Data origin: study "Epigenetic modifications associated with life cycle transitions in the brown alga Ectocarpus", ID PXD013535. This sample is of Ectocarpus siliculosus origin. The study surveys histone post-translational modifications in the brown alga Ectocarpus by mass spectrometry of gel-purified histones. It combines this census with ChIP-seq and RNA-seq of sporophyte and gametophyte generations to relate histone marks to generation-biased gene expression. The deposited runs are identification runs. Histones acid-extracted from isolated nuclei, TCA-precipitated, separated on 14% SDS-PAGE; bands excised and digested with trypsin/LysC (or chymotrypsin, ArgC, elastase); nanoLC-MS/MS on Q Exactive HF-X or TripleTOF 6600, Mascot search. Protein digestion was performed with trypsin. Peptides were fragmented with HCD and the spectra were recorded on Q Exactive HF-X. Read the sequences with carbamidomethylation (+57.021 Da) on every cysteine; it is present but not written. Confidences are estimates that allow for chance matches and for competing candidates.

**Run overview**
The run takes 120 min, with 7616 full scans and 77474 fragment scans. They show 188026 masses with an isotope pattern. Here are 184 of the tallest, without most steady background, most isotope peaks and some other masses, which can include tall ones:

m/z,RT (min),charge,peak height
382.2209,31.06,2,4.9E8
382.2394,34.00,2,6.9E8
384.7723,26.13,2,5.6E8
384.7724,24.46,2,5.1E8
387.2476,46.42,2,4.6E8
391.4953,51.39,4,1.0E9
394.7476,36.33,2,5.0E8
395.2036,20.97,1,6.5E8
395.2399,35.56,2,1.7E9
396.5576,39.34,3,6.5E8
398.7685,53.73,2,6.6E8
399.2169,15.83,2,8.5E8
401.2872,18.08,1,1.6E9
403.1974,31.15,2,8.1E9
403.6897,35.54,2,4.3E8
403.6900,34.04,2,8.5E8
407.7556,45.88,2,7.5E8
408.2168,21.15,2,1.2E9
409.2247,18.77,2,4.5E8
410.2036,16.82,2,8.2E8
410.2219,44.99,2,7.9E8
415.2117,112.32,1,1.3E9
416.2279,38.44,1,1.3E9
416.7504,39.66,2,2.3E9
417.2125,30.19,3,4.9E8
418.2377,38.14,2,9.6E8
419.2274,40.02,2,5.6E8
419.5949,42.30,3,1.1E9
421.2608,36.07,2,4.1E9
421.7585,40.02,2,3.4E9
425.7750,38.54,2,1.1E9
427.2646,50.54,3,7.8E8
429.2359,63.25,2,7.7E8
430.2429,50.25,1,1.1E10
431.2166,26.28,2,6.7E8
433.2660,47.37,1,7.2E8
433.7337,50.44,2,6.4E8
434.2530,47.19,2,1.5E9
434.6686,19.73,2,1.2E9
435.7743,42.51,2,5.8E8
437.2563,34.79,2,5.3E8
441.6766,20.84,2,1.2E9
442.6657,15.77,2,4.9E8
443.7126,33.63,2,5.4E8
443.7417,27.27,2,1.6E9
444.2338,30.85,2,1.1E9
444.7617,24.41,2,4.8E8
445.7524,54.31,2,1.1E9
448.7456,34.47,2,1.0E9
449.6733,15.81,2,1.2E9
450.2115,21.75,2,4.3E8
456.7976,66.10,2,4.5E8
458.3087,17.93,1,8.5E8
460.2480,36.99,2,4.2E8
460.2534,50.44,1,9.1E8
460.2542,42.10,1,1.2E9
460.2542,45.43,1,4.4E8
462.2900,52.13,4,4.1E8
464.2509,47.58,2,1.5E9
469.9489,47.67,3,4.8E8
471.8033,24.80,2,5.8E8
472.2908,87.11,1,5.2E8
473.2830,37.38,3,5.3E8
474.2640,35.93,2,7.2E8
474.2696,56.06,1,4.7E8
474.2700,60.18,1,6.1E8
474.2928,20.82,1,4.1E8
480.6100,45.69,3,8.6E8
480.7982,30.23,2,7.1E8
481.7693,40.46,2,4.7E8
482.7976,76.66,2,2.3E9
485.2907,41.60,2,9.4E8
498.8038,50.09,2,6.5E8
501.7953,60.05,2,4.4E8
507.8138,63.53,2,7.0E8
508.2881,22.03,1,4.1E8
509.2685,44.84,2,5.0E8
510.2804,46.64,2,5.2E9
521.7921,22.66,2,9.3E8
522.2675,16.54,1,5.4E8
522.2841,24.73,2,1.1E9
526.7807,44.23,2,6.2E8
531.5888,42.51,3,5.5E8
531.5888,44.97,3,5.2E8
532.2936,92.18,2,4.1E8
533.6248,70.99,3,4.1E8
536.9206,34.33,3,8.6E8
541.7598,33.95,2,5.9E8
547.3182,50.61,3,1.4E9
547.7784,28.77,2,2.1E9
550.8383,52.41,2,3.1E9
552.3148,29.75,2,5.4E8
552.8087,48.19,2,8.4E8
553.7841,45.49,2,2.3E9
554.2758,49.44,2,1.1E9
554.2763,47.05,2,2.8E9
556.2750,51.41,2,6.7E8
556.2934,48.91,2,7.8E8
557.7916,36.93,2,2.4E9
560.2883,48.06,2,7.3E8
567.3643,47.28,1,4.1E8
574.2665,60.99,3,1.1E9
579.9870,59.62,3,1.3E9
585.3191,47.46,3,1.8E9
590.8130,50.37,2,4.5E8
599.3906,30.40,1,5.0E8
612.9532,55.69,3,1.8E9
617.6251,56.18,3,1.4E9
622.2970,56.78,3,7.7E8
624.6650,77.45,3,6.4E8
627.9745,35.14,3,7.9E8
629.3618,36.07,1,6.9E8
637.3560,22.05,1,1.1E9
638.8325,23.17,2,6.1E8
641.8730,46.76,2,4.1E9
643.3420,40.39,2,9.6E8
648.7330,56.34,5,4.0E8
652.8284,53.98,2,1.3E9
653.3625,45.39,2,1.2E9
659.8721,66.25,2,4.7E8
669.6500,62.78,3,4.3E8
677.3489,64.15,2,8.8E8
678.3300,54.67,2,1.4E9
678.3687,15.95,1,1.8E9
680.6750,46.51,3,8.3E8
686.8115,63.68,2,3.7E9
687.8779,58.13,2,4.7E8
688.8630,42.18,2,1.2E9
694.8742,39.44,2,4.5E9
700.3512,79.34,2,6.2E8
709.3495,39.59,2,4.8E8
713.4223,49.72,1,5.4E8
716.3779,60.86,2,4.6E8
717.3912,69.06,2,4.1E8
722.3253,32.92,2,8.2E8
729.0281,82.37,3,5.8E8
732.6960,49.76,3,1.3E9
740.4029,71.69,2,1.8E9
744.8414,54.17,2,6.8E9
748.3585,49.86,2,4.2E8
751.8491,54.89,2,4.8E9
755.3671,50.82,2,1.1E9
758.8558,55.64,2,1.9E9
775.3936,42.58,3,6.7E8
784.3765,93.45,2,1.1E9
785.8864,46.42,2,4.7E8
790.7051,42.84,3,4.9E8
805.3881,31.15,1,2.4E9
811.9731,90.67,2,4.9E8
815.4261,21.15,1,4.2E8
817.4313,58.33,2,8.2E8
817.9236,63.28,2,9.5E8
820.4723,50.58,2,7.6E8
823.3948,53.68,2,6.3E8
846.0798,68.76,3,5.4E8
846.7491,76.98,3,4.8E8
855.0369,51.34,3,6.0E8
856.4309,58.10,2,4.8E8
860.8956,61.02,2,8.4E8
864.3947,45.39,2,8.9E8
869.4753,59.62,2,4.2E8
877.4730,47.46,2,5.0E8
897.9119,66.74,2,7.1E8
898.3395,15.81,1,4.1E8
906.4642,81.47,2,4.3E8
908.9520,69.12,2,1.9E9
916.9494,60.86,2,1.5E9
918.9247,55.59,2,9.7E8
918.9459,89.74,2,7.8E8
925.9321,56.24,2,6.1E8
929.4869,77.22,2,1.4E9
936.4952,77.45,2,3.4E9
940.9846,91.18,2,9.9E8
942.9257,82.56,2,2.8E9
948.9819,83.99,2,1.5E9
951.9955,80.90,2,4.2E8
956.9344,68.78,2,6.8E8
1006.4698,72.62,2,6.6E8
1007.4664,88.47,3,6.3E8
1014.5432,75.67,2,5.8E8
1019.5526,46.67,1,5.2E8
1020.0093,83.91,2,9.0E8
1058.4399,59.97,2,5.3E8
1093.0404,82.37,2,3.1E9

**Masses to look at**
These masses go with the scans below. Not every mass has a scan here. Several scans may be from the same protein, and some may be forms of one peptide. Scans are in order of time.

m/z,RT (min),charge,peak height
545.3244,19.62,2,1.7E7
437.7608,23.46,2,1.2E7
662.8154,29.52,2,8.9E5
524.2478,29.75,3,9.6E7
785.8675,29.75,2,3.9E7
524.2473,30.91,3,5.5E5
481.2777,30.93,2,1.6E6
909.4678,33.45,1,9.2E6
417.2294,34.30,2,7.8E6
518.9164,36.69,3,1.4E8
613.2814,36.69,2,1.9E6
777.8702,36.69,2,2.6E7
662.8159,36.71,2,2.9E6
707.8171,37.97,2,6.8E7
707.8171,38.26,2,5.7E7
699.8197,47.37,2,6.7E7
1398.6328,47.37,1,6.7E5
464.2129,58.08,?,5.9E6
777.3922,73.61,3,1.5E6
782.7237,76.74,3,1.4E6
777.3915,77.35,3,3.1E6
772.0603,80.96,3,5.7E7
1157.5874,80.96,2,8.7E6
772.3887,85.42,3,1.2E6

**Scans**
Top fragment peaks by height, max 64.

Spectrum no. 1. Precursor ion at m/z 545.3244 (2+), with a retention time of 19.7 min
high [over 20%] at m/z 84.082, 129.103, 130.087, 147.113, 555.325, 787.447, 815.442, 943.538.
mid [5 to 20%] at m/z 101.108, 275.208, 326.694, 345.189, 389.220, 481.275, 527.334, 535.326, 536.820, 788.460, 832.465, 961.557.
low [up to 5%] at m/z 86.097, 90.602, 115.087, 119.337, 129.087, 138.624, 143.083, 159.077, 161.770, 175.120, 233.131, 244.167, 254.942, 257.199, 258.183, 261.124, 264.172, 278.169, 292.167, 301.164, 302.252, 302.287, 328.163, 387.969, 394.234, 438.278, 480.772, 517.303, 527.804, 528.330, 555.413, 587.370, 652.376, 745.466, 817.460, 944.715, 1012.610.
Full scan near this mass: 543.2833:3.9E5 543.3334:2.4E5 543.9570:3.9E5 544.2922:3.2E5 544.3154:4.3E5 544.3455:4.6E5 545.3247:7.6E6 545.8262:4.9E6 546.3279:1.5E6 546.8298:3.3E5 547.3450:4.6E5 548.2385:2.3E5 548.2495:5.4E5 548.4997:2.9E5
Rank 1: STRPLPYKK (98%)
From: Uncharacterized protein (Esi_0103_0021, D8LCE7)
Peak labels: 84.082 (K-NH3 immonium) | 86.097 (L/I immonium) | 101.108 (K immonium) | 129.103 (y1-H2O) | 130.087 (y1-NH3) | 147.113 (y1) | 233.131 (int. PY-CO) | 257.199 (y2-H2O) | 258.183 (y2-NH3) | 261.124 (int. PY) | 264.172 (int. YK-CO) | 275.208 (y2) | 278.169 (b5²⁺) | 292.167 (int. YK) | 326.694 (b6²⁺) | 328.163 (b3-NH3) | 345.189 (b3) | 389.220 (int. PYK) | 527.334 (a5) | 535.326 (y4) | 555.325 (b5) | 652.376 (b6) | 745.466 (y6) | 787.447 (a7) | 815.442 (b7) | 943.538 (b8)

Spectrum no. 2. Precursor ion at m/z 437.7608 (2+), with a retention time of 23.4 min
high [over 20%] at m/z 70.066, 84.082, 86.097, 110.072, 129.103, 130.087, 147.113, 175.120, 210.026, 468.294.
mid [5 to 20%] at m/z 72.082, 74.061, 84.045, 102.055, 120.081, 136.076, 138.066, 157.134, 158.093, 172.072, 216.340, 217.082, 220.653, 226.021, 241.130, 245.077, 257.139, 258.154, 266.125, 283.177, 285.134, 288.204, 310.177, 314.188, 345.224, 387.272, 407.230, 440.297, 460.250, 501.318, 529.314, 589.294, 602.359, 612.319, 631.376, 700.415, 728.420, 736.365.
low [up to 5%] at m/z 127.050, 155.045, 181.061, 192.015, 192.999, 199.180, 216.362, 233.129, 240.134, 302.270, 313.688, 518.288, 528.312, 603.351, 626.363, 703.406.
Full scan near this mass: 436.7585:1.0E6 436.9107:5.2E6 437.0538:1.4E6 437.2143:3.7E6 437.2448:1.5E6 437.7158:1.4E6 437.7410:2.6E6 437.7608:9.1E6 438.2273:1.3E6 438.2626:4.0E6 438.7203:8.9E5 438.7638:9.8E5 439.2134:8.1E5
Rank 1: TRPLPYK (90%)
From: Uncharacterized protein (Esi_0103_0021, D8LCE7)
Peak labels: 70.066 (P immonium) | 74.061 (a1) | 84.082 (K-NH3 immonium) | 86.097 (L/I immonium) | 129.103 (y1-H2O) | 130.087 (y1-NH3) | 136.076 (Y immonium) | 147.113 (y1) | 241.130 (b2-NH3) | 258.154 (b2) | 283.177 (b5²⁺) | 310.177 (y2) | 407.230 (y3) | 440.297 (a4) | 468.294 (b4)

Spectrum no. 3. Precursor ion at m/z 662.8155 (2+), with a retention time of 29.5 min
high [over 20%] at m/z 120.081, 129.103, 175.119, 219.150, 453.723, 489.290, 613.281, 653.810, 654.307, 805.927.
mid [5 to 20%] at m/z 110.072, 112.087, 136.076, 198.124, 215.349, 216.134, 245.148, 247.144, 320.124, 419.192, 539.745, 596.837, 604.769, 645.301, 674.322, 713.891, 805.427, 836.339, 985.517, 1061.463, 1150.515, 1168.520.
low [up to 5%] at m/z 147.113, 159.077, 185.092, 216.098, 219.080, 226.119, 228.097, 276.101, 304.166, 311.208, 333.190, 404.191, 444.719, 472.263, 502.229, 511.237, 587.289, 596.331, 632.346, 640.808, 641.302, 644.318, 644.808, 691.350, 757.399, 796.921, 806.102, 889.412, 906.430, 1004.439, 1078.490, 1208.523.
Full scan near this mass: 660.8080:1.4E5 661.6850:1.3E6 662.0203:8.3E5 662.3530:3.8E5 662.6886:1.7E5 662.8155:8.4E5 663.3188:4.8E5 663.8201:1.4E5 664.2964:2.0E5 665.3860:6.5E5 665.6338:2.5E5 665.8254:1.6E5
Rank 1: VFGDSQSDTGRR (99%)
From: Uncharacterized protein (Esi_0103_0021, D8LCE7)
Peak labels: 112.087 (R-NH3 immonium) | 120.081 (F immonium) | 159.077 (int. TG) | 175.119 (y1) | 216.098 (int. SQ) | 219.150 (a2) | 247.144 (b2) | 304.166 (b3) | 320.124 (int. FGD) | 419.192 (b4) | 444.719 (y8-H2O²⁺) | 453.723 (y8²⁺) | 472.263 (y4-NH3) | 489.290 (y4) | 502.229 (y9-H2O²⁺) | 511.237 (y9²⁺) | 539.745 (y10²⁺) | 587.289 (y5-NH3) | 604.769 (y11-NH3²⁺) | 613.281 (y11²⁺) | 653.810 (precursor-H2O²⁺) | 654.307 (precursor-NH3²⁺) | 674.322 (y6-NH3) | 691.350 (y6) | 836.339 (b8) | 889.412 (y8-NH3) | 1004.439 (y9-NH3) | 1061.463 (y10-NH3) | 1078.490 (y10) | 1150.515 (b11) | 1208.523 (y11-NH3)

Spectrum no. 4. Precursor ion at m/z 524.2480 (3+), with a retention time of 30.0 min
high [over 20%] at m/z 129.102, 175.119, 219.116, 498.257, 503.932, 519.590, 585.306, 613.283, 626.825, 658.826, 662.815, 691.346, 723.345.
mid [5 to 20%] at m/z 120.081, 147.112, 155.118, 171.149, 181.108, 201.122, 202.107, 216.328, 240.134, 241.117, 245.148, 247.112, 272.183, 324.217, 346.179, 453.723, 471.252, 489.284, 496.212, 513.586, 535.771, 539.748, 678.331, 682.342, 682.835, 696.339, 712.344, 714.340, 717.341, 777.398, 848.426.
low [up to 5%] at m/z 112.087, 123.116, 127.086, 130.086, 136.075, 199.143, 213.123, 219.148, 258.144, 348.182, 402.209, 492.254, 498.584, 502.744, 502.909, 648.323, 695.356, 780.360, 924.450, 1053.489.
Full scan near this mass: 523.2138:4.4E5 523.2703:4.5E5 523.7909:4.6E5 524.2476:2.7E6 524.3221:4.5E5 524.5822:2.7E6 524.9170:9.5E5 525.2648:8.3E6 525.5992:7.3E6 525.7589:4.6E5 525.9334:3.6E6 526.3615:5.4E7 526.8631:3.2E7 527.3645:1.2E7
Relative to scan 3, the neutral mass is about 246.11 Da heavier. Recurring here: that scan's y1, y4, y6, y8²⁺, y10²⁺ and y11²⁺.
Rank 1: M[Oxidation]VVFGDSQSDTGRR (99%)
From: Uncharacterized protein (Esi_0103_0021, D8LCE7)
Peak labels: 112.087 (R-NH3 immonium) | 120.081 (F immonium) | 175.119 (y1) | 219.116 (a2) | 245.148 (y4²⁺) | 247.112 (b2) | 346.179 (b3) | 453.723 (y8²⁺) | 489.284 (y4) | 539.748 (y10²⁺) | 613.283 (y11²⁺) | 662.815 (y12²⁺) | 691.346 (y6) | 712.344 (y13²⁺)

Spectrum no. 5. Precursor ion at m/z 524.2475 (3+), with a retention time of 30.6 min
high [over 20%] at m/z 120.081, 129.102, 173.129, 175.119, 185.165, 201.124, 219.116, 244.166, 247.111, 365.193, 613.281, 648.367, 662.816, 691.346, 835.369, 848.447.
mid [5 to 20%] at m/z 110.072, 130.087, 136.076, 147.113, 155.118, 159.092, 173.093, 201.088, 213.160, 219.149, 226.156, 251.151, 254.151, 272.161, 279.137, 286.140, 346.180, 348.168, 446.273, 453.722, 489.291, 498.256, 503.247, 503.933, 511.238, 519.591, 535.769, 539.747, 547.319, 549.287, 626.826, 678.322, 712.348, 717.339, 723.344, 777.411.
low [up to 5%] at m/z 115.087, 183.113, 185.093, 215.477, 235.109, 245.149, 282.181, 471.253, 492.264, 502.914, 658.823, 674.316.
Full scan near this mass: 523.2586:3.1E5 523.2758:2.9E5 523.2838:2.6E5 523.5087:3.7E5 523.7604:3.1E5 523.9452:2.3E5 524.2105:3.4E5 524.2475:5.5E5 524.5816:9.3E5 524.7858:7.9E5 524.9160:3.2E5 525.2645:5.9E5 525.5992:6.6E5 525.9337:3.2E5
The same precursor as scan 4. The peaks in common include that scan's y4, y4²⁺, y6, y8²⁺, y10²⁺, y11²⁺, y12²⁺ and y13²⁺.
Rank 1: M[Oxidation]VVFGDSQSDTGRR (99%)
From: Uncharacterized protein (Esi_0103_0021, D8LCE7)
Peak labels: 120.081 (F immonium) | 175.119 (y1) | 183.113 (b2-CH4SO) | 219.116 (a2) | 245.149 (y4²⁺) | 247.111 (b2) | 282.181 (b3-CH4SO) | 346.180 (b3) | 453.722 (y8²⁺) | 489.291 (y4) | 502.914 (precursor-CH4SO³⁺) | 503.247 (precursor-CH4SO³⁺+i) | 511.238 (y9²⁺) | 539.747 (y10²⁺) | 613.281 (y11²⁺) | 662.816 (y12²⁺) | 674.316 (y6-NH3) | 691.346 (y6) | 712.348 (y13²⁺)

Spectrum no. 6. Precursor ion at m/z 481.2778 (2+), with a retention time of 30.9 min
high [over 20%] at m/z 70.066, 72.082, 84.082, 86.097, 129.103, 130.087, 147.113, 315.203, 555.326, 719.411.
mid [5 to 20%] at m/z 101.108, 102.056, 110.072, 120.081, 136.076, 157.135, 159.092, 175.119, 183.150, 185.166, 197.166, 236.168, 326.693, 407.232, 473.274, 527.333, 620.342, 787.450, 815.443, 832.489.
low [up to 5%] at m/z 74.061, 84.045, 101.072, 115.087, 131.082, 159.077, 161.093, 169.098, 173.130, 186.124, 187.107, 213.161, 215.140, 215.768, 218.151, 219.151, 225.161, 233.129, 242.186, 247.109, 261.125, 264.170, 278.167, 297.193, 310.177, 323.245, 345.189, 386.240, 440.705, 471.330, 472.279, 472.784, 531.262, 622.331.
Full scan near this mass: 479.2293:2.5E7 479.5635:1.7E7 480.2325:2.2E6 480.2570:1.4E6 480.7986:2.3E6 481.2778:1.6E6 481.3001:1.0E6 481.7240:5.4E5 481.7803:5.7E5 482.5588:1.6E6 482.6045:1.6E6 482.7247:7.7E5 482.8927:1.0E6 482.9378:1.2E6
Against scan 2, the neutral mass is about 87.03 Da heavier. Shared peaks include scan 2's y1, y2 and y3. Shifted by that mass, divided by the ion's charge: scan 2's b2 to 345.189 (b3 here), b4 to 555.326 (b5 here), b5²⁺ to 326.693 (b6²⁺ here).
Rank 1: STRPLPYK (98%)
From: Uncharacterized protein (Esi_0103_0021, D8LCE7)
Peak labels: 70.066 (P immonium) | 74.061 (T immonium) | 84.082 (K-NH3 immonium) | 86.097 (L/I immonium) | 101.108 (K immonium) | 129.103 (y1-H2O) | 130.087 (y1-NH3) | 136.076 (Y immonium) | 147.113 (y1) | 161.093 (a2) | 278.167 (b5²⁺) | 310.177 (y2) | 326.693 (b6²⁺) | 345.189 (b3) | 407.232 (y3) | 527.333 (a5) | 555.326 (b5) | 787.450 (a7) | 815.443 (b7)
Probable second peptide in the scan: KIVFSAPAK [z=2] - 218.151 (y2) | 242.186 (b2) | 315.203 (y3) | 386.240 (y4) | 473.274 (y5) | 620.342 (y6) | 719.411 (y7)

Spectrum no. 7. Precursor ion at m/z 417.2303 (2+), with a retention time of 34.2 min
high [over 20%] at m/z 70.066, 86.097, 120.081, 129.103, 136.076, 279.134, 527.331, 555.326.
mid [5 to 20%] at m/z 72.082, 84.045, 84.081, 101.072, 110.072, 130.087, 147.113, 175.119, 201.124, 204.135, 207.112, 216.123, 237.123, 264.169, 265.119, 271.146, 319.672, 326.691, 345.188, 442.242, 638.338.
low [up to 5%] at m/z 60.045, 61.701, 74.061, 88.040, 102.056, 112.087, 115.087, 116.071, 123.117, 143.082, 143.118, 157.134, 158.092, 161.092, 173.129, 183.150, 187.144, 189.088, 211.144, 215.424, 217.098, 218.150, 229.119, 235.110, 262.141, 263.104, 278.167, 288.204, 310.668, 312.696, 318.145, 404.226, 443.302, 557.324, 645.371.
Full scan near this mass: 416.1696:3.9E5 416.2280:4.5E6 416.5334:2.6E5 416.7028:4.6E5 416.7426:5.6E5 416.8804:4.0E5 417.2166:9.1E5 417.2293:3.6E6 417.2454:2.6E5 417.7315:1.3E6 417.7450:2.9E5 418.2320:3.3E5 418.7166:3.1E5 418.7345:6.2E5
Compared with scan 6, the neutral mass is about 128.10 Da lighter. Shared peaks include that scan's b3, b5, b5²⁺ and b6²⁺. Shifted by that mass: scan 6's y3 to 279.134 (y2 here).
Rank 1: STRPLPY (90%)
From: Uncharacterized protein (Esi_0103_0021, D8LCE7)
Peak labels: 60.045 (a1) | 70.066 (P immonium) | 74.061 (T immonium) | 86.097 (L/I immonium) | 112.087 (R-NH3 immonium) | 136.076 (Y immonium) | 161.092 (a2) | 183.150 (int. PL-CO) | 189.088 (b2) | 211.144 (int. PL) | 278.167 (b5²⁺) | 279.134 (y2) | 326.691 (b6²⁺) | 345.188 (b3) | 442.242 (b4) | 527.331 (a5) | 555.326 (b5) | 645.371 (y5)

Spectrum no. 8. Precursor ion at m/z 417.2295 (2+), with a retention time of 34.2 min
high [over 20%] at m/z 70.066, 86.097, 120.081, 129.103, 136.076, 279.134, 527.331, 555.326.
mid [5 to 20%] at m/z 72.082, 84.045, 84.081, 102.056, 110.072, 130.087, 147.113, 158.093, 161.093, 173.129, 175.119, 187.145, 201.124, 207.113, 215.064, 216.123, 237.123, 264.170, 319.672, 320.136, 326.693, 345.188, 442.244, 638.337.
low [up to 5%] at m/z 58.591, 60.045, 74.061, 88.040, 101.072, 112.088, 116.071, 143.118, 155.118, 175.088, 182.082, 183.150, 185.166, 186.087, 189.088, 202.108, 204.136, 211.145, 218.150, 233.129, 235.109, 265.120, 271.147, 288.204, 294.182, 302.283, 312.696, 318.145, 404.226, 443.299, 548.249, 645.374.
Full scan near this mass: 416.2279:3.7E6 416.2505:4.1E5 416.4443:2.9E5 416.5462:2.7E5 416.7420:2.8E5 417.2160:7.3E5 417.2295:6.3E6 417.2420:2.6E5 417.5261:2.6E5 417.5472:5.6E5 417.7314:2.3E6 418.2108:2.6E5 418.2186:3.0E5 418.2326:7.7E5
Same precursor as scan 7 and at about the same time. Recurring here: scan 7's b2, b3, b4, b5, b6²⁺, y2 and y5.
Rank 1: STRPLPY (85%)
From: Uncharacterized protein (Esi_0103_0021, D8LCE7)
Peak labels: 60.045 (a1) | 70.066 (P immonium) | 74.061 (T immonium) | 86.097 (L/I immonium) | 112.088 (R-NH3 immonium) | 136.076 (Y immonium) | 161.093 (a2) | 182.082 (y1) | 183.150 (int. PL-CO) | 189.088 (b2) | 211.145 (int. PL) | 279.134 (y2) | 326.693 (b6²⁺) | 345.188 (b3) | 442.244 (b4) | 527.331 (a5) | 555.326 (b5) | 645.374 (y5)

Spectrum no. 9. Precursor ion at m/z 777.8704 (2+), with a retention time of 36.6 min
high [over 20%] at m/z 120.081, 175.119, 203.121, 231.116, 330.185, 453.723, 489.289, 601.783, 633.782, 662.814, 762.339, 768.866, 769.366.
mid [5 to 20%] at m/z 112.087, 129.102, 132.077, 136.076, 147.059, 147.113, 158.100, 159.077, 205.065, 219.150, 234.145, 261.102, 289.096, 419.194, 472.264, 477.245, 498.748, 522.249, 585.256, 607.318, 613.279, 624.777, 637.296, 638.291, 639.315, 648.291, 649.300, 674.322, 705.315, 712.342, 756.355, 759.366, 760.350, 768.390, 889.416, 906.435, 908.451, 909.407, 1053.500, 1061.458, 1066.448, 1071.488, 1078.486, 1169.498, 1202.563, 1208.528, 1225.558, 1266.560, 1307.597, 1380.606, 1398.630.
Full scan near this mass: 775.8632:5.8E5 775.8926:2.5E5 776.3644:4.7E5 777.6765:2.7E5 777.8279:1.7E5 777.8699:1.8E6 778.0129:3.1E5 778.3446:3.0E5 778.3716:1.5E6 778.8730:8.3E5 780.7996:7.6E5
Compared with scan 5, this peptide measures about 15.99 Da lighter. The peaks in common include scan 5's y1, y4, y8²⁺, y11²⁺, y12²⁺ and y13²⁺. Moved by the same mass: that scan's b2 to 231.116, b3 to 330.185.
Rank 1: MVVFGDSQSDTGRR (99%)
From: Uncharacterized protein (Esi_0103_0021, D8LCE7)
Peak labels: 112.087 (R-NH3 immonium) | 120.081 (F immonium) | 159.077 (int. TG) | 175.119 (y1) | 203.121 (a2) | 231.116 (b2) | 330.185 (b3) | 419.194 (int. VFGD) | 453.723 (y8²⁺) | 472.264 (y4-NH3) | 477.245 (b4) | 489.289 (y4) | 613.279 (y11²⁺) | 649.300 (b6) | 662.814 (y12²⁺) | 674.322 (y6-NH3) | 712.342 (y13²⁺) | 768.866 (precursor-H2O²⁺) | 769.366 (precursor-NH3²⁺) | 889.416 (y8-NH3) | 906.435 (y8) | 1061.458 (y10-NH3) | 1066.448 (b10) | 1078.486 (y10) | 1208.528 (y11-NH3) | 1225.558 (y11) | 1307.597 (y12-NH3) | 1380.606 (b13)

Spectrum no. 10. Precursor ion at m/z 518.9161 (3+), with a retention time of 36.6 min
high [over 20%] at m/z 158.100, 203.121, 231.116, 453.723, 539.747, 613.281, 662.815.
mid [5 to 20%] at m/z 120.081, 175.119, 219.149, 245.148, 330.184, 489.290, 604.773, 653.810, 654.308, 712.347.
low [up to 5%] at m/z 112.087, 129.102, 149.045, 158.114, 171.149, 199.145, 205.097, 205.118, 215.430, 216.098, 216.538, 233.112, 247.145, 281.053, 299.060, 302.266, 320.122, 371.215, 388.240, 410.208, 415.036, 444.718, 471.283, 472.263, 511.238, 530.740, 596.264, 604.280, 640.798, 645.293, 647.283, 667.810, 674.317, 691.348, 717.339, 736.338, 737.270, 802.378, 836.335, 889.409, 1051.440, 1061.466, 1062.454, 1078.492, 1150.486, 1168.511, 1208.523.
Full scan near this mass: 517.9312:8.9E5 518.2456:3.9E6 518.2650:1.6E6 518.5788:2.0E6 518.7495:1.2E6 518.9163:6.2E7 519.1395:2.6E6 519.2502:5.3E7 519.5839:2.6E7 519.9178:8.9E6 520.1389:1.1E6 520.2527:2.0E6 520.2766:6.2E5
Same neutral mass as scan 9, in a different charge state and at about the same time. Recurring here: scan 9's b3, y1, y4, y8²⁺, y10, y11²⁺, y12²⁺ and y13²⁺.
Rank 1: MVVFGDSQSDTGRR (99%)
From: Uncharacterized protein (Esi_0103_0021, D8LCE7)
Peak labels: 112.087 (R-NH3 immonium) | 120.081 (F immonium) | 171.149 (int. VV-CO) | 175.119 (y1) | 199.145 (int. VV) | 203.121 (a2) | 205.097 (int. FG) | 216.098 (int. SQ) | 219.149 (int. VF-CO) | 231.116 (b2) | 245.148 (y4²⁺) | 247.145 (int. VF) | 320.122 (int. FGD) | 330.184 (b3) | 371.215 (y3-NH3) | 388.240 (y3) | 410.208 (y7²⁺) | 444.718 (y8-H2O²⁺) | 453.723 (y8²⁺) | 471.283 (y4-H2O) | 472.263 (y4-NH3) | 489.290 (y4) | 511.238 (y9²⁺) | 530.740 (y10-H2O²⁺) | 539.747 (y10²⁺) | 604.280 (y11-H2O²⁺) | 604.773 (y11-NH3²⁺) | 613.281 (y11²⁺) | 653.810 (y12-H2O²⁺) | 654.308 (y12-NH3²⁺) | 662.815 (y12²⁺) | 674.317 (y6-NH3) | 691.348 (y6) | 712.347 (y13²⁺) | 736.338 (b7) | 802.378 (y7-NH3) | 889.409 (y8-NH3) | 1061.466 (y10-NH3) | 1078.492 (y10) | 1208.523 (y11-NH3)

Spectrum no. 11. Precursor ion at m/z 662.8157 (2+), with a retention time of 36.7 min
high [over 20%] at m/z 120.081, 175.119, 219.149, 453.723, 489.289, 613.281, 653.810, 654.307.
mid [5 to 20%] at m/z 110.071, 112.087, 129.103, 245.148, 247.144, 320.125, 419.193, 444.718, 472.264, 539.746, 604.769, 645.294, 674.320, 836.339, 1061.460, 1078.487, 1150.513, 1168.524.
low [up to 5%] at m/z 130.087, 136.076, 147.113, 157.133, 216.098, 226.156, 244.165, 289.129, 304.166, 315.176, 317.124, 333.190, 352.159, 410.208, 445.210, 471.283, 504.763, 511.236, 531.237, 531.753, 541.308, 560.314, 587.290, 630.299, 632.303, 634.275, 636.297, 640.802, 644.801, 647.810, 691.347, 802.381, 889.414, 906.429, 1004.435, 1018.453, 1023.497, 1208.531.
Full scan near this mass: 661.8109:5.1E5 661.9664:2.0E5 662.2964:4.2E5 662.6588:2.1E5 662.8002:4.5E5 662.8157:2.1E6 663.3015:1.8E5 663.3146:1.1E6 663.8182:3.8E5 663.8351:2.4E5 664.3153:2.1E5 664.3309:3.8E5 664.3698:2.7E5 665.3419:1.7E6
The same precursor as scan 3, but 7 min later. The peaks in common include that scan's y1, y4, y6, y8²⁺, y9²⁺, y10, y10²⁺ and y11²⁺.
Rank 1: VFGDSQSDTGRR (99%)
From: Uncharacterized protein (Esi_0103_0021, D8LCE7)
Peak labels: 112.087 (R-NH3 immonium) | 120.081 (F immonium) | 175.119 (y1) | 216.098 (int. SQ) | 219.149 (a2) | 247.144 (b2) | 304.166 (b3) | 315.176 (int. TGR) | 320.125 (int. FGD) | 410.208 (y7²⁺) | 419.193 (b4) | 444.718 (y8-H2O²⁺) | 445.210 (y8-NH3²⁺) | 453.723 (y8²⁺) | 471.283 (y4-H2O) | 472.264 (y4-NH3) | 489.289 (y4) | 511.236 (y9²⁺) | 531.237 (y10-NH3²⁺) | 539.746 (y10²⁺) | 587.290 (y5-NH3) | 604.769 (y11-NH3²⁺) | 613.281 (y11²⁺) | 653.810 (precursor-H2O²⁺) | 654.307 (precursor-NH3²⁺) | 674.320 (y6-NH3) | 691.347 (y6) | 802.381 (y7-NH3) | 836.339 (b8) | 889.414 (y8-NH3) | 1004.435 (y9-NH3) | 1061.460 (y10-NH3) | 1078.487 (y10) | 1150.513 (b11) | 1208.531 (y11-NH3)

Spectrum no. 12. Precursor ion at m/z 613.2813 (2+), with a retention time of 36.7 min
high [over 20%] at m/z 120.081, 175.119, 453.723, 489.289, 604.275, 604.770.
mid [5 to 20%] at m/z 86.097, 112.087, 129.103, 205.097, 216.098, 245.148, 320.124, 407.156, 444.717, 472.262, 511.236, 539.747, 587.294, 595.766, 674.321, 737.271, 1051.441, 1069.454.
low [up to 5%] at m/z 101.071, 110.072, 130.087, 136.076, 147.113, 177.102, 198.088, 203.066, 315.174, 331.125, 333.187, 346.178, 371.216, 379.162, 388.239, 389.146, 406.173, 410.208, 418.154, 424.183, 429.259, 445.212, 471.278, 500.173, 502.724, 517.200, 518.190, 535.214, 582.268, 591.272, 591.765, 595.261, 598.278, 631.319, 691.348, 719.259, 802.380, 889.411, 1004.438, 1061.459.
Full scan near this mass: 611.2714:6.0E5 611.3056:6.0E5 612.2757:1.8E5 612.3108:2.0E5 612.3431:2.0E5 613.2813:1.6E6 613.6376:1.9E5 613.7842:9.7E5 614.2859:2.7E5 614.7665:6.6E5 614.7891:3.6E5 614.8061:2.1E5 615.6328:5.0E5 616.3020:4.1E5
Compared with scan 3, the neutral mass is about 99.07 Da lighter. Shared peaks include scan 3's y1, y4, y6, y8²⁺, y9²⁺ and y10²⁺. Shifted by that mass: scan 3's b3 to 205.097 (b2 here), b4 to 320.124 (b3 here), b8 to 737.271 (b7 here), b11 to 1051.441 (b10 here).
Rank 1: FGDSQSDTGRR (99%)
From: Uncharacterized protein (Esi_0103_0021, D8LCE7)
Peak labels: 101.071 (Q immonium) | 112.087 (R-NH3 immonium) | 120.081 (F immonium) | 175.119 (y1) | 177.102 (a2) | 198.088 (int. SQ-H2O) | 203.066 (int. DS) | 205.097 (b2) | 216.098 (int. SQ) | 320.124 (b3) | 331.125 (int. DSQ) | 346.178 (y6²⁺) | 371.216 (y3-NH3) | 379.162 (a4) | 388.239 (y3) | 389.146 (b4-H2O) | 407.156 (b4) | 410.208 (y7²⁺) | 418.154 (int. DSQS) | 444.717 (y8-H2O²⁺) | 445.212 (y8-NH3²⁺) | 453.723 (y8²⁺) | 471.278 (y4-H2O) | 472.262 (y4-NH3) | 489.289 (y4) | 502.724 (y9-NH3²⁺) | 511.236 (y9²⁺) | 517.200 (b5-H2O) | 518.190 (b5-NH3) | 535.214 (b5) | 539.747 (y10²⁺) | 587.294 (y5-NH3) | 604.275 (precursor-H2O²⁺) | 604.770 (precursor-NH3²⁺) | 674.321 (y6-NH3) | 691.348 (y6) | 719.259 (b7-H2O) | 737.271 (b7) | 802.380 (y7-NH3) | 889.411 (y8-NH3) | 1004.438 (y9-NH3) | 1051.441 (b10) | 1061.459 (y10-NH3)

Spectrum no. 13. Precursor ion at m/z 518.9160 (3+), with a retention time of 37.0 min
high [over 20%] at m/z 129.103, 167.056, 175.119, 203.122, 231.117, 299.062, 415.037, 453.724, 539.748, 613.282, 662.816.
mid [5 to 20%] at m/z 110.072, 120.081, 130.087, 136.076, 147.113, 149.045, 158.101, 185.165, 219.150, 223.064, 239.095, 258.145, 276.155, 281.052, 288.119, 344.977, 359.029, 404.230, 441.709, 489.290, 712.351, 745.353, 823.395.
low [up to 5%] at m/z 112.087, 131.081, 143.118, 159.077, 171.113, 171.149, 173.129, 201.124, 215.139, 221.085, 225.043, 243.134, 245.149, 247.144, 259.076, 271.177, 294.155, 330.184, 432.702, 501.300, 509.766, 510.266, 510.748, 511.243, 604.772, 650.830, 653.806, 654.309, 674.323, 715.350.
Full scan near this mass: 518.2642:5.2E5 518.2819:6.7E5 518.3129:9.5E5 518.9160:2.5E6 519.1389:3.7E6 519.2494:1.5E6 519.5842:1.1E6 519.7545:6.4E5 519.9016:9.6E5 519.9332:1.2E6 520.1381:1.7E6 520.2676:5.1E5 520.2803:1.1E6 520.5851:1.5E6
The same neutral mass as scan 9, in a different charge state and at about the same time. Shared peaks include that scan's b2, b3, y1, y4, y8²⁺, y11²⁺, y12²⁺ and y13²⁺.
Rank 1: MVVFGDSQSDTGRR (99%)
From: Uncharacterized protein (Esi_0103_0021, D8LCE7)
Peak labels: 112.087 (R-NH3 immonium) | 120.081 (F immonium) | 131.081 (int. TG-CO) | 159.077 (int. TG) | 175.119 (y1) | 203.122 (a2) | 219.150 (int. VF-CO) | 231.117 (b2) | 245.149 (y4²⁺) | 247.144 (int. VF) | 330.184 (b3) | 453.724 (y8²⁺) | 489.290 (y4) | 511.243 (y9²⁺) | 539.748 (y10²⁺) | 604.772 (y11-NH3²⁺) | 613.282 (y11²⁺) | 653.806 (y12-H2O²⁺) | 654.309 (y12-NH3²⁺) | 662.816 (y12²⁺) | 674.323 (y6-NH3) | 712.351 (y13²⁺)

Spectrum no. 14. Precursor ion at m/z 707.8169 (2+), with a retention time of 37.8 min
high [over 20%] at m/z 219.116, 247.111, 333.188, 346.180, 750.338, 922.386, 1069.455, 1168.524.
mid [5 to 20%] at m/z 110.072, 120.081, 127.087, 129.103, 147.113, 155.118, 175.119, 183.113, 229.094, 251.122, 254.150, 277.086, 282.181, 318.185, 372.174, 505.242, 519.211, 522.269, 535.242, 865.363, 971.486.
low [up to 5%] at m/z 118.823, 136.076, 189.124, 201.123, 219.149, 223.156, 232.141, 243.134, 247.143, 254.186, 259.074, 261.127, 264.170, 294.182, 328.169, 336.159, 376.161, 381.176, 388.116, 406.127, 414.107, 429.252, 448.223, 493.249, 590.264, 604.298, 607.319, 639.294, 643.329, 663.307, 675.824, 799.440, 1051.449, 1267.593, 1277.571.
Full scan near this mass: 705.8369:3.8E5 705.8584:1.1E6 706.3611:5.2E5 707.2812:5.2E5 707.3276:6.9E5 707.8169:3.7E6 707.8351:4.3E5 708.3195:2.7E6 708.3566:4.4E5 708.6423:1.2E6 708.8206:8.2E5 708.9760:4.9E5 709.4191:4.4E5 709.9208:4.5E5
Against scan 5, the neutral mass is about 156.10 Da lighter. The peaks in common include scan 5's b2, b3 and y1. Shifted by that mass: scan 5's y4 to 333.188 (y3 here).
Rank 1: M[Oxidation]VVFGDSQSDTGR (99%)
From: Uncharacterized protein (Esi_0103_0021, D8LCE7)
Peak labels: 120.081 (F immonium) | 175.119 (y1) | 183.113 (b2-CH4SO) | 219.116 (a2) | 219.149 (int. VF-CO) | 232.141 (y2) | 247.111 (b2) | 247.143 (int. VF) | 282.181 (b3-CH4SO) | 318.185 (a3) | 328.169 (b3-H2O) | 333.188 (y3) | 346.180 (b3) | 429.252 (b4-CH4SO) | 493.249 (b4) | 663.307 (y6) | 750.338 (y7) | 865.363 (y8) | 922.386 (y9) | 1051.449 (y10-H2O) | 1069.455 (y10) | 1168.524 (y11) | 1267.593 (y12)

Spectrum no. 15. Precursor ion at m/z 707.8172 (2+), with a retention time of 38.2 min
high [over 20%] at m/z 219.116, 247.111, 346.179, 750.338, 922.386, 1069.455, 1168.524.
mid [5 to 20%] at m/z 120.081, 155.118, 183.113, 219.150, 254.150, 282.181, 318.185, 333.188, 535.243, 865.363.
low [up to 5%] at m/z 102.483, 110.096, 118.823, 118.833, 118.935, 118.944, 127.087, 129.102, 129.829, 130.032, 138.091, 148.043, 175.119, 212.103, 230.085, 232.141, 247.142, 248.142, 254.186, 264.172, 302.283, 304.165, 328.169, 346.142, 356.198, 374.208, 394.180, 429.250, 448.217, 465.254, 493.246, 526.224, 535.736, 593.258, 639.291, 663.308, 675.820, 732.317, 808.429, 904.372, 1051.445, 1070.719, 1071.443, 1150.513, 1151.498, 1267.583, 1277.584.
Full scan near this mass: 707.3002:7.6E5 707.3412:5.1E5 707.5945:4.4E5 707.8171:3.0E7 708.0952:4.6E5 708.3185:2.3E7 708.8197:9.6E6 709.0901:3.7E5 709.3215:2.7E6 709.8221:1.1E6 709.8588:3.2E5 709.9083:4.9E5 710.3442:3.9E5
Same precursor as scan 14 and at about the same time. Shared peaks include scan 14's y3, y6, y7, y8, y9, y10, y11 and y12.
Rank 1: M[Oxidation]VVFGDSQSDTGR (99%)
From: Uncharacterized protein (Esi_0103_0021, D8LCE7)
Peak labels: 120.081 (F immonium) | 175.119 (y1) | 183.113 (b2-CH4SO) | 219.116 (a2) | 219.150 (int. VF-CO) | 232.141 (y2) | 247.111 (b2) | 247.142 (int. VF) | 282.181 (b3-CH4SO) | 304.165 (int. VFG) | 318.185 (a3) | 328.169 (b3-H2O) | 333.188 (y3) | 346.179 (b3) | 429.250 (b4-CH4SO) | 448.217 (y4) | 465.254 (a4) | 493.246 (b4) | 526.224 (y10-H2O²⁺) | 535.243 (y5) | 663.308 (y6) | 675.820 (precursor-CH4SO²⁺) | 750.338 (y7) | 865.363 (y8) | 904.372 (y9-H2O) | 922.386 (y9) | 1051.445 (y10-H2O) | 1069.455 (y10) | 1150.513 (y11-H2O) | 1151.498 (y11-NH3) | 1168.524 (y11) | 1267.583 (y12)

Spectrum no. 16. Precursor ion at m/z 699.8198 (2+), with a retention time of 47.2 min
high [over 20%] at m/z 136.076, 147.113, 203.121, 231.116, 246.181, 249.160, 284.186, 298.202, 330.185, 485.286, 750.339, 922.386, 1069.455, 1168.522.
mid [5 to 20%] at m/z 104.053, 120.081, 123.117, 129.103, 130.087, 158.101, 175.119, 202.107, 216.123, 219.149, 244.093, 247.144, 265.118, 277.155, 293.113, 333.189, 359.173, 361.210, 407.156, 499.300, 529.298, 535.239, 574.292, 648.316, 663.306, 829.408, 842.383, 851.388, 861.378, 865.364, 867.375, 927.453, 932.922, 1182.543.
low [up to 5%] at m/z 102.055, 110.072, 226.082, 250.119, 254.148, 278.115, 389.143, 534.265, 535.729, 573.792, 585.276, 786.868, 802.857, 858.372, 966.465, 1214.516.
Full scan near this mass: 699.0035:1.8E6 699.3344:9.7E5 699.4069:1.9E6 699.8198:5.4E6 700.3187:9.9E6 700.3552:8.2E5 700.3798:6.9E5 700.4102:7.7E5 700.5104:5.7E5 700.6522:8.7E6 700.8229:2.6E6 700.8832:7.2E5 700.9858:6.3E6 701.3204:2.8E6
Compared with scan 14, the neutral mass is about 15.99 Da lighter. Recurring here: that scan's y1, y3, y6, y7, y8, y9, y10 and y11. Shifted by that mass: that scan's b2 to 231.116, b3 to 330.185.
Rank 1: MVVFGDSQSDTGR (99%)
From: Uncharacterized protein (Esi_0103_0021, D8LCE7)
Peak labels: 104.053 (M immonium) | 120.081 (F immonium) | 175.119 (y1) | 203.121 (a2) | 219.149 (int. VF-CO) | 231.116 (b2) | 247.144 (int. VF) | 330.185 (b3) | 333.189 (y3) | 407.156 (int. FGDS) | 663.306 (y6) | 750.339 (y7) | 865.364 (y8) | 922.386 (y9) | 1069.455 (y10) | 1168.522 (y11)

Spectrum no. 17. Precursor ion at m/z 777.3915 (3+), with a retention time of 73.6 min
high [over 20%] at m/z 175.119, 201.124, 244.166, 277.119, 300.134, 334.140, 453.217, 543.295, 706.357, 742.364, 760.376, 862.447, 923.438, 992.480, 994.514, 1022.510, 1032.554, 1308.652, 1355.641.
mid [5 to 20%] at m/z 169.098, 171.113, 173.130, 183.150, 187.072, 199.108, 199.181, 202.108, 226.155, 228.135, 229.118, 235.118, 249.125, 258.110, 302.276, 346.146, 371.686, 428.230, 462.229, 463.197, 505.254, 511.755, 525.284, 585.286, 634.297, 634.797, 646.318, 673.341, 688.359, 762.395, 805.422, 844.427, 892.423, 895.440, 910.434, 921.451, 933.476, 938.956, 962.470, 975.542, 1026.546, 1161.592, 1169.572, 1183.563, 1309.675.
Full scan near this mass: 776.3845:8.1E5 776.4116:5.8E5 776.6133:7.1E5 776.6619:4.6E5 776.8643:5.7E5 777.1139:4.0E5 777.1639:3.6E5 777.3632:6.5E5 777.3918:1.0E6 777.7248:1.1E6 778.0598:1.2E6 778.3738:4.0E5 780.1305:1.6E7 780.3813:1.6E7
Rank 1: RYNAPASYVFEGIGVYPW[Oxidation]PK (65%) or RYNAPASYVFEGIGVYP[Oxidation]WPK (5%)
The doubt is over which residue is modified.
From: Uncharacterized protein (Esi_0103_0021, D8LCE7), if the peptide is right
Peak labels, assuming the first: 169.098 (int. AP) | 171.113 (int. GI) | 187.072 (int. EG) | 226.155 (y2-H2O) | 228.135 (int. GIG) | 244.166 (y2) | 249.125 (int. FE-CO) | 277.119 (int. FE) | 300.134 (int. PW[Oxidation]) | 334.140 (int. FEG) | 371.686 (b7-H2O²⁺) | 428.230 (y3-H2O) | 453.217 (b8-H2O²⁺) | 462.229 (b8²⁺) | 463.197 (int. YPW[Oxidation]) | 505.254 (b4) | 511.755 (b9²⁺) | 525.284 (y4-H2O) | 543.295 (y4) | 585.286 (b10²⁺) | 646.318 (y11-NH3²⁺) | 673.341 (b6) | 706.357 (y5) | 742.364 (b7-H2O) | 760.376 (b7) | 805.422 (y6) | 862.447 (y7) | 895.440 (a8) | 923.438 (b8) | 975.542 (y8) | 994.514 (a9) | 1022.510 (b9) | 1032.554 (y9) | 1161.592 (y10) | 1169.572 (b10) | 1308.652 (y11) | 1355.641 (b12)

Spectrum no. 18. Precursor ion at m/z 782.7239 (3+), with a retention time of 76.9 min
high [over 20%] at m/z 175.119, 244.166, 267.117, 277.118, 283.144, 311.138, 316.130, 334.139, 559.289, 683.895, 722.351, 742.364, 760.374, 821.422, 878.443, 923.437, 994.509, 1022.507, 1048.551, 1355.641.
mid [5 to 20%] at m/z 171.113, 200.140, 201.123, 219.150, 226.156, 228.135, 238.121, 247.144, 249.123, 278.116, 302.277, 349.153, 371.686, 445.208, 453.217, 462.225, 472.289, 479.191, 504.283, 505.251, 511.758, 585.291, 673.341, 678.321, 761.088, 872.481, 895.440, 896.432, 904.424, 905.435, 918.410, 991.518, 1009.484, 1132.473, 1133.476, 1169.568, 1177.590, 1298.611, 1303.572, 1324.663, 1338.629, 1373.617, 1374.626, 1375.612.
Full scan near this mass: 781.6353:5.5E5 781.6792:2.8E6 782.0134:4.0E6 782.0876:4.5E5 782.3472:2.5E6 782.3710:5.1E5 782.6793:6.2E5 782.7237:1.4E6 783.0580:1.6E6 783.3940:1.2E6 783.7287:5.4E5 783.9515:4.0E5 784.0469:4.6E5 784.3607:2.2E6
Rank 1: RYNAPASYVFEGIGVYPW[Dioxidation]PK (90%)
From: Uncharacterized protein (Esi_0103_0021, D8LCE7)
Peak labels: 171.113 (int. GI) | 219.150 (int. VF-CO) | 226.156 (y2-H2O) | 228.135 (int. GIG) | 244.166 (y2) | 247.144 (int. VF) | 249.123 (int. FE-CO) | 277.118 (int. FE) | 278.116 (int. YN) | 316.130 (int. PW[Dioxidation]) | 334.139 (int. FEG) | 349.153 (int. YNA) | 371.686 (b7-H2O²⁺) | 445.208 (y3-NH3) | 453.217 (b8-H2O²⁺) | 462.225 (b8²⁺) | 479.191 (int. YPW[Dioxidation]) | 505.251 (b4) | 511.758 (b9²⁺) | 559.289 (y4) | 585.291 (b10²⁺) | 673.341 (b6) | 678.321 (b12²⁺) | 722.351 (y5) | 742.364 (b7-H2O) | 760.374 (b7) | 821.422 (y6) | 878.443 (y7) | 895.440 (a8) | 905.435 (b8-H2O) | 923.437 (b8) | 991.518 (y8) | 994.509 (a9) | 1022.507 (b9) | 1048.551 (y9) | 1169.568 (b10) | 1177.590 (y10) | 1298.611 (b11) | 1324.663 (y11) | 1338.629 (b12-NH3) | 1355.641 (b12)

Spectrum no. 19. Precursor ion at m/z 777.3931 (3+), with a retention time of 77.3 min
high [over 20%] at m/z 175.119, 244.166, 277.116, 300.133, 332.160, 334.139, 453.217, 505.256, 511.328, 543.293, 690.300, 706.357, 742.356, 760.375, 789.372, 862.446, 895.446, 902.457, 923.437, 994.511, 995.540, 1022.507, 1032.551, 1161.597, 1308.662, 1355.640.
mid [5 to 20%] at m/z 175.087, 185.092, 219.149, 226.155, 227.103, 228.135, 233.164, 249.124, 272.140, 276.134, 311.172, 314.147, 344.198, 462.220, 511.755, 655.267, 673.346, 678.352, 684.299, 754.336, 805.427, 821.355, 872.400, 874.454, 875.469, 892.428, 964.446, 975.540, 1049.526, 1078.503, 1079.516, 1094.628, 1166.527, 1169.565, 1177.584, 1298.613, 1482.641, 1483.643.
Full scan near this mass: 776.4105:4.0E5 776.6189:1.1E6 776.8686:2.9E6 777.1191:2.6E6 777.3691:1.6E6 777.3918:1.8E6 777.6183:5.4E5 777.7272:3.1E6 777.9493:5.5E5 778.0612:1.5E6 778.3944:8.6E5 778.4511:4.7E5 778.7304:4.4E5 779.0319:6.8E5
Relative to scan 18, the neutral mass is about 15.99 Da lighter. Shared peaks include that scan's b8, b8²⁺, b9, b9²⁺, b10, b11, b12 and y2. Moved by the same mass: scan 18's y4 to 543.293, y5 to 706.357, y6 to 805.427, y7 to 862.446, y8 to 975.540.
Rank 1: RYNAPASYVFEGIGVYPW[Oxidation]PK (60%) or RYNAPASYVFEGIGVYP[Oxidation]WPK (15%)
The doubt is over which residue is modified.
From: Uncharacterized protein (Esi_0103_0021, D8LCE7), if the peptide is right
Peak labels, assuming the first: 226.155 (y2-H2O) | 228.135 (int. GIG) | 244.166 (y2) | 249.124 (int. FE-CO) | 272.140 (int. PW[Oxidation]-CO) | 277.116 (int. FE) | 300.133 (int. PW[Oxidation]) | 334.139 (int. FEG) | 453.217 (b8-H2O²⁺) | 462.220 (b8²⁺) | 505.256 (b4) | 511.755 (b9²⁺) | 543.293 (y4) | 673.346 (b6) | 706.357 (y5) | 742.356 (b7-H2O) | 760.375 (b7) | 805.427 (y6) | 862.446 (y7) | 895.446 (a8) | 923.437 (b8) | 975.540 (y8) | 994.511 (a9) | 1022.507 (b9) | 1032.551 (y9) | 1161.597 (y10) | 1169.565 (b10) | 1298.613 (b11) | 1308.662 (y11) | 1355.640 (b12)

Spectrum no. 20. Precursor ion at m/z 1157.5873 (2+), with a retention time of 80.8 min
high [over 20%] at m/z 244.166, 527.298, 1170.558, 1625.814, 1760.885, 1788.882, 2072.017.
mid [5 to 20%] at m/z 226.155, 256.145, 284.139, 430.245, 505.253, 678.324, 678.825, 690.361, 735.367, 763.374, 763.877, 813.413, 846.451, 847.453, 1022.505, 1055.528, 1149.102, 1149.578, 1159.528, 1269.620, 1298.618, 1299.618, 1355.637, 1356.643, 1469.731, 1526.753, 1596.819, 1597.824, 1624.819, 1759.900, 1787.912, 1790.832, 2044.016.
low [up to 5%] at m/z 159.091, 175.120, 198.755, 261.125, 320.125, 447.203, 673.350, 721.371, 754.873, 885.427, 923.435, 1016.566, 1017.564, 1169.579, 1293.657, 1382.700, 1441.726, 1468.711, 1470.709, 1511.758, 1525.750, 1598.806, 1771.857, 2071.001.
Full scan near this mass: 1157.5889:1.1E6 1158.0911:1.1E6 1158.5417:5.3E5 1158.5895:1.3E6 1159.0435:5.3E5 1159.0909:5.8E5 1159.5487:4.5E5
Compared with scan 18, this peptide measures about 31.99 Da lighter. The peaks in common include that scan's b6, b8, b9, b10, b11, b12, b12²⁺ and y2. Shifted by that mass: scan 18's y4 to 527.298, y5 to 690.361, y7 to 846.451, y9 to 1016.566.
Rank 1: RYNAPASYVFEGIGVYPWPK (99%)
From: Uncharacterized protein (Esi_0103_0021, D8LCE7)
Peak labels: 159.091 (W immonium) | 226.155 (y2-H2O) | 244.166 (y2) | 430.245 (y3) | 447.203 (int. YPW) | 505.253 (b4) | 527.298 (y4) | 673.350 (b6) | 678.324 (b12²⁺) | 678.825 (b12²⁺+i) | 690.361 (y5) | 754.873 (b14-NH3²⁺) | 763.374 (b14²⁺) | 846.451 (y7) | 847.453 (y7+i) | 885.427 (b16-H2O²⁺) | 923.435 (b8) | 1016.566 (y9) | 1017.564 (y9+i) | 1022.505 (b9) | 1169.579 (b10) | 1298.618 (b11) | 1355.637 (b12) | 1468.711 (b13) | 1525.750 (b14) | 1596.819 (a15) | 1624.819 (b15) | 2071.001 (b18)

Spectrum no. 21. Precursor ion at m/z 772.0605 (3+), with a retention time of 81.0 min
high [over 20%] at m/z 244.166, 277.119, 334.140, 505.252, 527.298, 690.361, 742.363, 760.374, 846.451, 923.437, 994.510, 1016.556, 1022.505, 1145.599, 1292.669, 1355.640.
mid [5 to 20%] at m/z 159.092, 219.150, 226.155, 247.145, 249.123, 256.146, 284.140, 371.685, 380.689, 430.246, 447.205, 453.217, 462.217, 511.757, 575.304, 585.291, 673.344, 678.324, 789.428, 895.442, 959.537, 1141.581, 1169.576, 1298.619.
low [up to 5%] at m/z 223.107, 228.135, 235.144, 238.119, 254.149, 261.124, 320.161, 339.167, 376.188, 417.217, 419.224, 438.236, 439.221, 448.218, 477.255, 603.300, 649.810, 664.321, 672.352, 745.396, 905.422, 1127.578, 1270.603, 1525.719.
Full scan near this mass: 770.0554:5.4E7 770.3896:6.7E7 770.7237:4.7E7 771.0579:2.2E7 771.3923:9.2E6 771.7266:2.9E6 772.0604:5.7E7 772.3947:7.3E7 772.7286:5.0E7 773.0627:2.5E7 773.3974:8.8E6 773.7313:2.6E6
The same neutral mass as scan 20, at another charge and at about the same time. Recurring here: that scan's b12, b12²⁺, y2, y3, y4, y5, y7 and y9.
Rank 1: RYNAPASYVFEGIGVYPWPK (99%)
From: Uncharacterized protein (Esi_0103_0021, D8LCE7)
Peak labels: 159.092 (W immonium) | 219.150 (int. VF-CO) | 226.155 (y2-H2O) | 228.135 (int. GIG) | 244.166 (y2) | 247.145 (int. VF) | 249.123 (int. FE-CO) | 256.146 (int. PW-CO) | 261.124 (int. YP) | 277.119 (int. FE) | 284.140 (int. PW) | 320.161 (int. GVY) | 334.140 (int. FEG) | 371.685 (b7-H2O²⁺) | 376.188 (int. VFE) | 380.689 (b7²⁺) | 417.217 (int. GVYP) | 430.246 (y3) | 447.205 (int. YPW) | 453.217 (b8-H2O²⁺) | 462.217 (b8²⁺) | 477.255 (a4) | 505.252 (b4) | 511.757 (b9²⁺) | 527.298 (y4) | 585.291 (b10²⁺) | 649.810 (b11²⁺) | 673.344 (b6) | 678.324 (b12²⁺) | 690.361 (y5) | 742.363 (b7-H2O) | 760.374 (b7) | 789.428 (y6) | 846.451 (y7) | 895.442 (a8) | 905.422 (b8-H2O) | 923.437 (b8) | 959.537 (y8) | 994.510 (a9) | 1016.556 (y9) | 1022.505 (b9) | 1141.581 (a10) | 1145.599 (y10) | 1169.576 (b10) | 1292.669 (y11) | 1298.619 (b11) | 1355.640 (b12)

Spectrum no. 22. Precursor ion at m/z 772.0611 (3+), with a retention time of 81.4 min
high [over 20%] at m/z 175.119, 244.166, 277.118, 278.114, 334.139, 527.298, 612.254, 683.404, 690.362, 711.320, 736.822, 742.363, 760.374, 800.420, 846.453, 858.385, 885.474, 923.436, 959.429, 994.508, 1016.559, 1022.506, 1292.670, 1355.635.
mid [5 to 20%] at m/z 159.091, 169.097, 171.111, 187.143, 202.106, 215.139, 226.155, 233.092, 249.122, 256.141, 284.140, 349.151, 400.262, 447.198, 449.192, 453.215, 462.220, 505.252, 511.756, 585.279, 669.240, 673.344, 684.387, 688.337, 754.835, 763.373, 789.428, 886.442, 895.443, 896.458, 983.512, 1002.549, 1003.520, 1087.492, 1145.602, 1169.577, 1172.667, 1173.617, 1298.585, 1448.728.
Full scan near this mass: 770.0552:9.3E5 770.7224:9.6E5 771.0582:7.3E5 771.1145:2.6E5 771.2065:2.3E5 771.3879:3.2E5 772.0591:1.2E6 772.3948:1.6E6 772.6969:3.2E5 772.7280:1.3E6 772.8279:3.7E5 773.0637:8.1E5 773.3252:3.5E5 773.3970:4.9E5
The same neutral mass as scan 20, in a different charge state. The peaks in common include scan 20's b10, b12, b14²⁺, y2, y4, y5, y7 and y9.
Rank 1: RYNAPASYVFEGIGVYPWPK (99%)
From: Uncharacterized protein (Esi_0103_0021, D8LCE7)
Peak labels: 159.091 (W immonium) | 169.097 (int. AP) | 171.111 (int. GI) | 226.155 (y2-H2O) | 244.166 (y2) | 249.122 (int. FE-CO) | 277.118 (int. FE) | 278.114 (int. YN) | 284.140 (int. PW) | 334.139 (int. FEG) | 349.151 (int. YNA) | 453.215 (b8-H2O²⁺) | 462.220 (b8²⁺) | 505.252 (b4) | 511.756 (b9²⁺) | 527.298 (y4) | 673.344 (b6) | 690.362 (y5) | 742.363 (b7-H2O) | 760.374 (b7) | 763.373 (b14²⁺) | 789.428 (y6) | 846.453 (y7) | 895.443 (a8) | 896.458 (y16-H2O²⁺) | 923.436 (b8) | 994.508 (a9) | 1016.559 (y9) | 1022.506 (b9) | 1145.602 (y10) | 1169.577 (b10) | 1292.670 (y11) | 1355.635 (b12)

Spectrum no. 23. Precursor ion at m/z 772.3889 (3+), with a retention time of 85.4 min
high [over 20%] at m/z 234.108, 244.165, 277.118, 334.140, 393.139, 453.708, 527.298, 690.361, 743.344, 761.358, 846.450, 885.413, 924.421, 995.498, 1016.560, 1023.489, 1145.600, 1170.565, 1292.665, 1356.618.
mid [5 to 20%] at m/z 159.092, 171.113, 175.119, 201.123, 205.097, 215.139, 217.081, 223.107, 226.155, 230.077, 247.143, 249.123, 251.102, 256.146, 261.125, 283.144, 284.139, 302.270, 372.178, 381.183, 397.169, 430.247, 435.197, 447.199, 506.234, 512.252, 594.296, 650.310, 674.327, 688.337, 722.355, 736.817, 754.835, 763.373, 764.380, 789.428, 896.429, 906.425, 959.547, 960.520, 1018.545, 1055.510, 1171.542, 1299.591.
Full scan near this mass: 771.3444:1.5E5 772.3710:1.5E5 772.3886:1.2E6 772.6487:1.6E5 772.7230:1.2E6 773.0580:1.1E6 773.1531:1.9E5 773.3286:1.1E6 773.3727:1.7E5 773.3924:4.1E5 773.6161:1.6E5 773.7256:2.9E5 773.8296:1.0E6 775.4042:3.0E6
Against scan 22, this peptide measures about 0.98 Da heavier. Shared peaks include that scan's y2, y4, y5, y6, y7, y9, y10 and y11. Shifted by that mass: scan 22's b4 to 506.234, b6 to 674.327, b7 to 761.358, b8 to 924.421, b9 to 1023.489.
Rank 1: RYN[Deamidated]APASYVFEGIGVYPWPK (98%)
From: Uncharacterized protein (Esi_0103_0021, D8LCE7)
Peak labels: 159.092 (W immonium) | 171.113 (int. GI) | 223.107 (int. SY-CO) | 226.155 (y2-H2O) | 244.165 (y2) | 247.143 (int. VF) | 249.123 (int. FE-CO) | 251.102 (int. SY) | 256.146 (int. PW-CO) | 261.125 (int. YP) | 277.118 (int. FE) | 284.139 (int. PW) | 334.140 (int. FEG) | 372.178 (b7-H2O²⁺) | 381.183 (b7²⁺) | 430.247 (y3) | 435.197 (b3) | 453.708 (b8-H2O²⁺) | 506.234 (b4) | 512.252 (b9²⁺) | 527.298 (y4) | 650.310 (b11²⁺) | 674.327 (b6) | 690.361 (y5) | 743.344 (b7-H2O) | 761.358 (b7) | 789.428 (y6) | 846.450 (y7) | 896.429 (a8) | 924.421 (b8) | 959.547 (y8) | 995.498 (a9) | 1016.560 (y9) | 1023.489 (b9) | 1145.600 (y10) | 1170.565 (b10) | 1292.665 (y11) | 1299.591 (b11) | 1356.618 (b12)

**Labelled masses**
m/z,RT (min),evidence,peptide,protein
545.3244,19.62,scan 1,STRPLPYKK,Uncharacterized protein (D8LCE7)
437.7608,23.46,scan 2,TRPLPYK,Uncharacterized protein (D8LCE7)
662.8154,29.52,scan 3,VFGDSQSDTGRR,Uncharacterized protein (D8LCE7)
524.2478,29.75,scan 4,M[Oxidation]VVFGDSQSDTGRR,Uncharacterized protein (D8LCE7)
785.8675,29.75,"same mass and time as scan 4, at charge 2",M[Oxidation]VVFGDSQSDTGRR,Uncharacterized protein (D8LCE7)
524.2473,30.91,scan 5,M[Oxidation]VVFGDSQSDTGRR,Uncharacterized protein (D8LCE7)
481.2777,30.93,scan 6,STRPLPYK,Uncharacterized protein (D8LCE7)
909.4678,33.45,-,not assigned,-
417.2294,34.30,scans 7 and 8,STRPLPY,Uncharacterized protein (D8LCE7)
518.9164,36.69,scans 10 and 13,MVVFGDSQSDTGRR,Uncharacterized protein (D8LCE7)
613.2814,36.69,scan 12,FGDSQSDTGRR,Uncharacterized protein (D8LCE7)
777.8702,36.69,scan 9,MVVFGDSQSDTGRR,Uncharacterized protein (D8LCE7)
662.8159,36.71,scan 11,VFGDSQSDTGRR,Uncharacterized protein (D8LCE7)
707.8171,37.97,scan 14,M[Oxidation]VVFGDSQSDTGR,Uncharacterized protein (D8LCE7)
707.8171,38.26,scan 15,M[Oxidation]VVFGDSQSDTGR,Uncharacterized protein (D8LCE7)
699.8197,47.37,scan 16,MVVFGDSQSDTGR,Uncharacterized protein (D8LCE7)
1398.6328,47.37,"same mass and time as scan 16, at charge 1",MVVFGDSQSDTGR,Uncharacterized protein (D8LCE7)
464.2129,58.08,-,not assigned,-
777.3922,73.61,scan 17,RYNAPASYVFEGIGVYPW[Oxidation]PK (uncertain),"Uncharacterized protein (D8LCE7), if the peptide is right"
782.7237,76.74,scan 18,RYNAPASYVFEGIGVYPW[Dioxidation]PK,Uncharacterized protein (D8LCE7)
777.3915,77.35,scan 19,RYNAPASYVFEGIGVYPW[Oxidation]PK (uncertain),"Uncharacterized protein (D8LCE7), if the peptide is right"
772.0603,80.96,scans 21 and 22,RYNAPASYVFEGIGVYPWPK,Uncharacterized protein (D8LCE7)
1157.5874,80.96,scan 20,RYNAPASYVFEGIGVYPWPK,Uncharacterized protein (D8LCE7)
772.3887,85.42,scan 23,RYN[Deamidated]APASYVFEGIGVYPWPK,Uncharacterized protein (D8LCE7)

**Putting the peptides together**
- Scans 1, 2, 3, 4, 5, 6, 7, 8, 9, 10, 11, 12, 13, 14, 15, 16, 18, 20, 21, 22 and 23: 9 peptides of Uncharacterized protein (Esi_0103_0021, D8LCE7). These scans cover residues 34-42 and 49-81 of its 430 residues. Scans 17 and 19 may belong here too.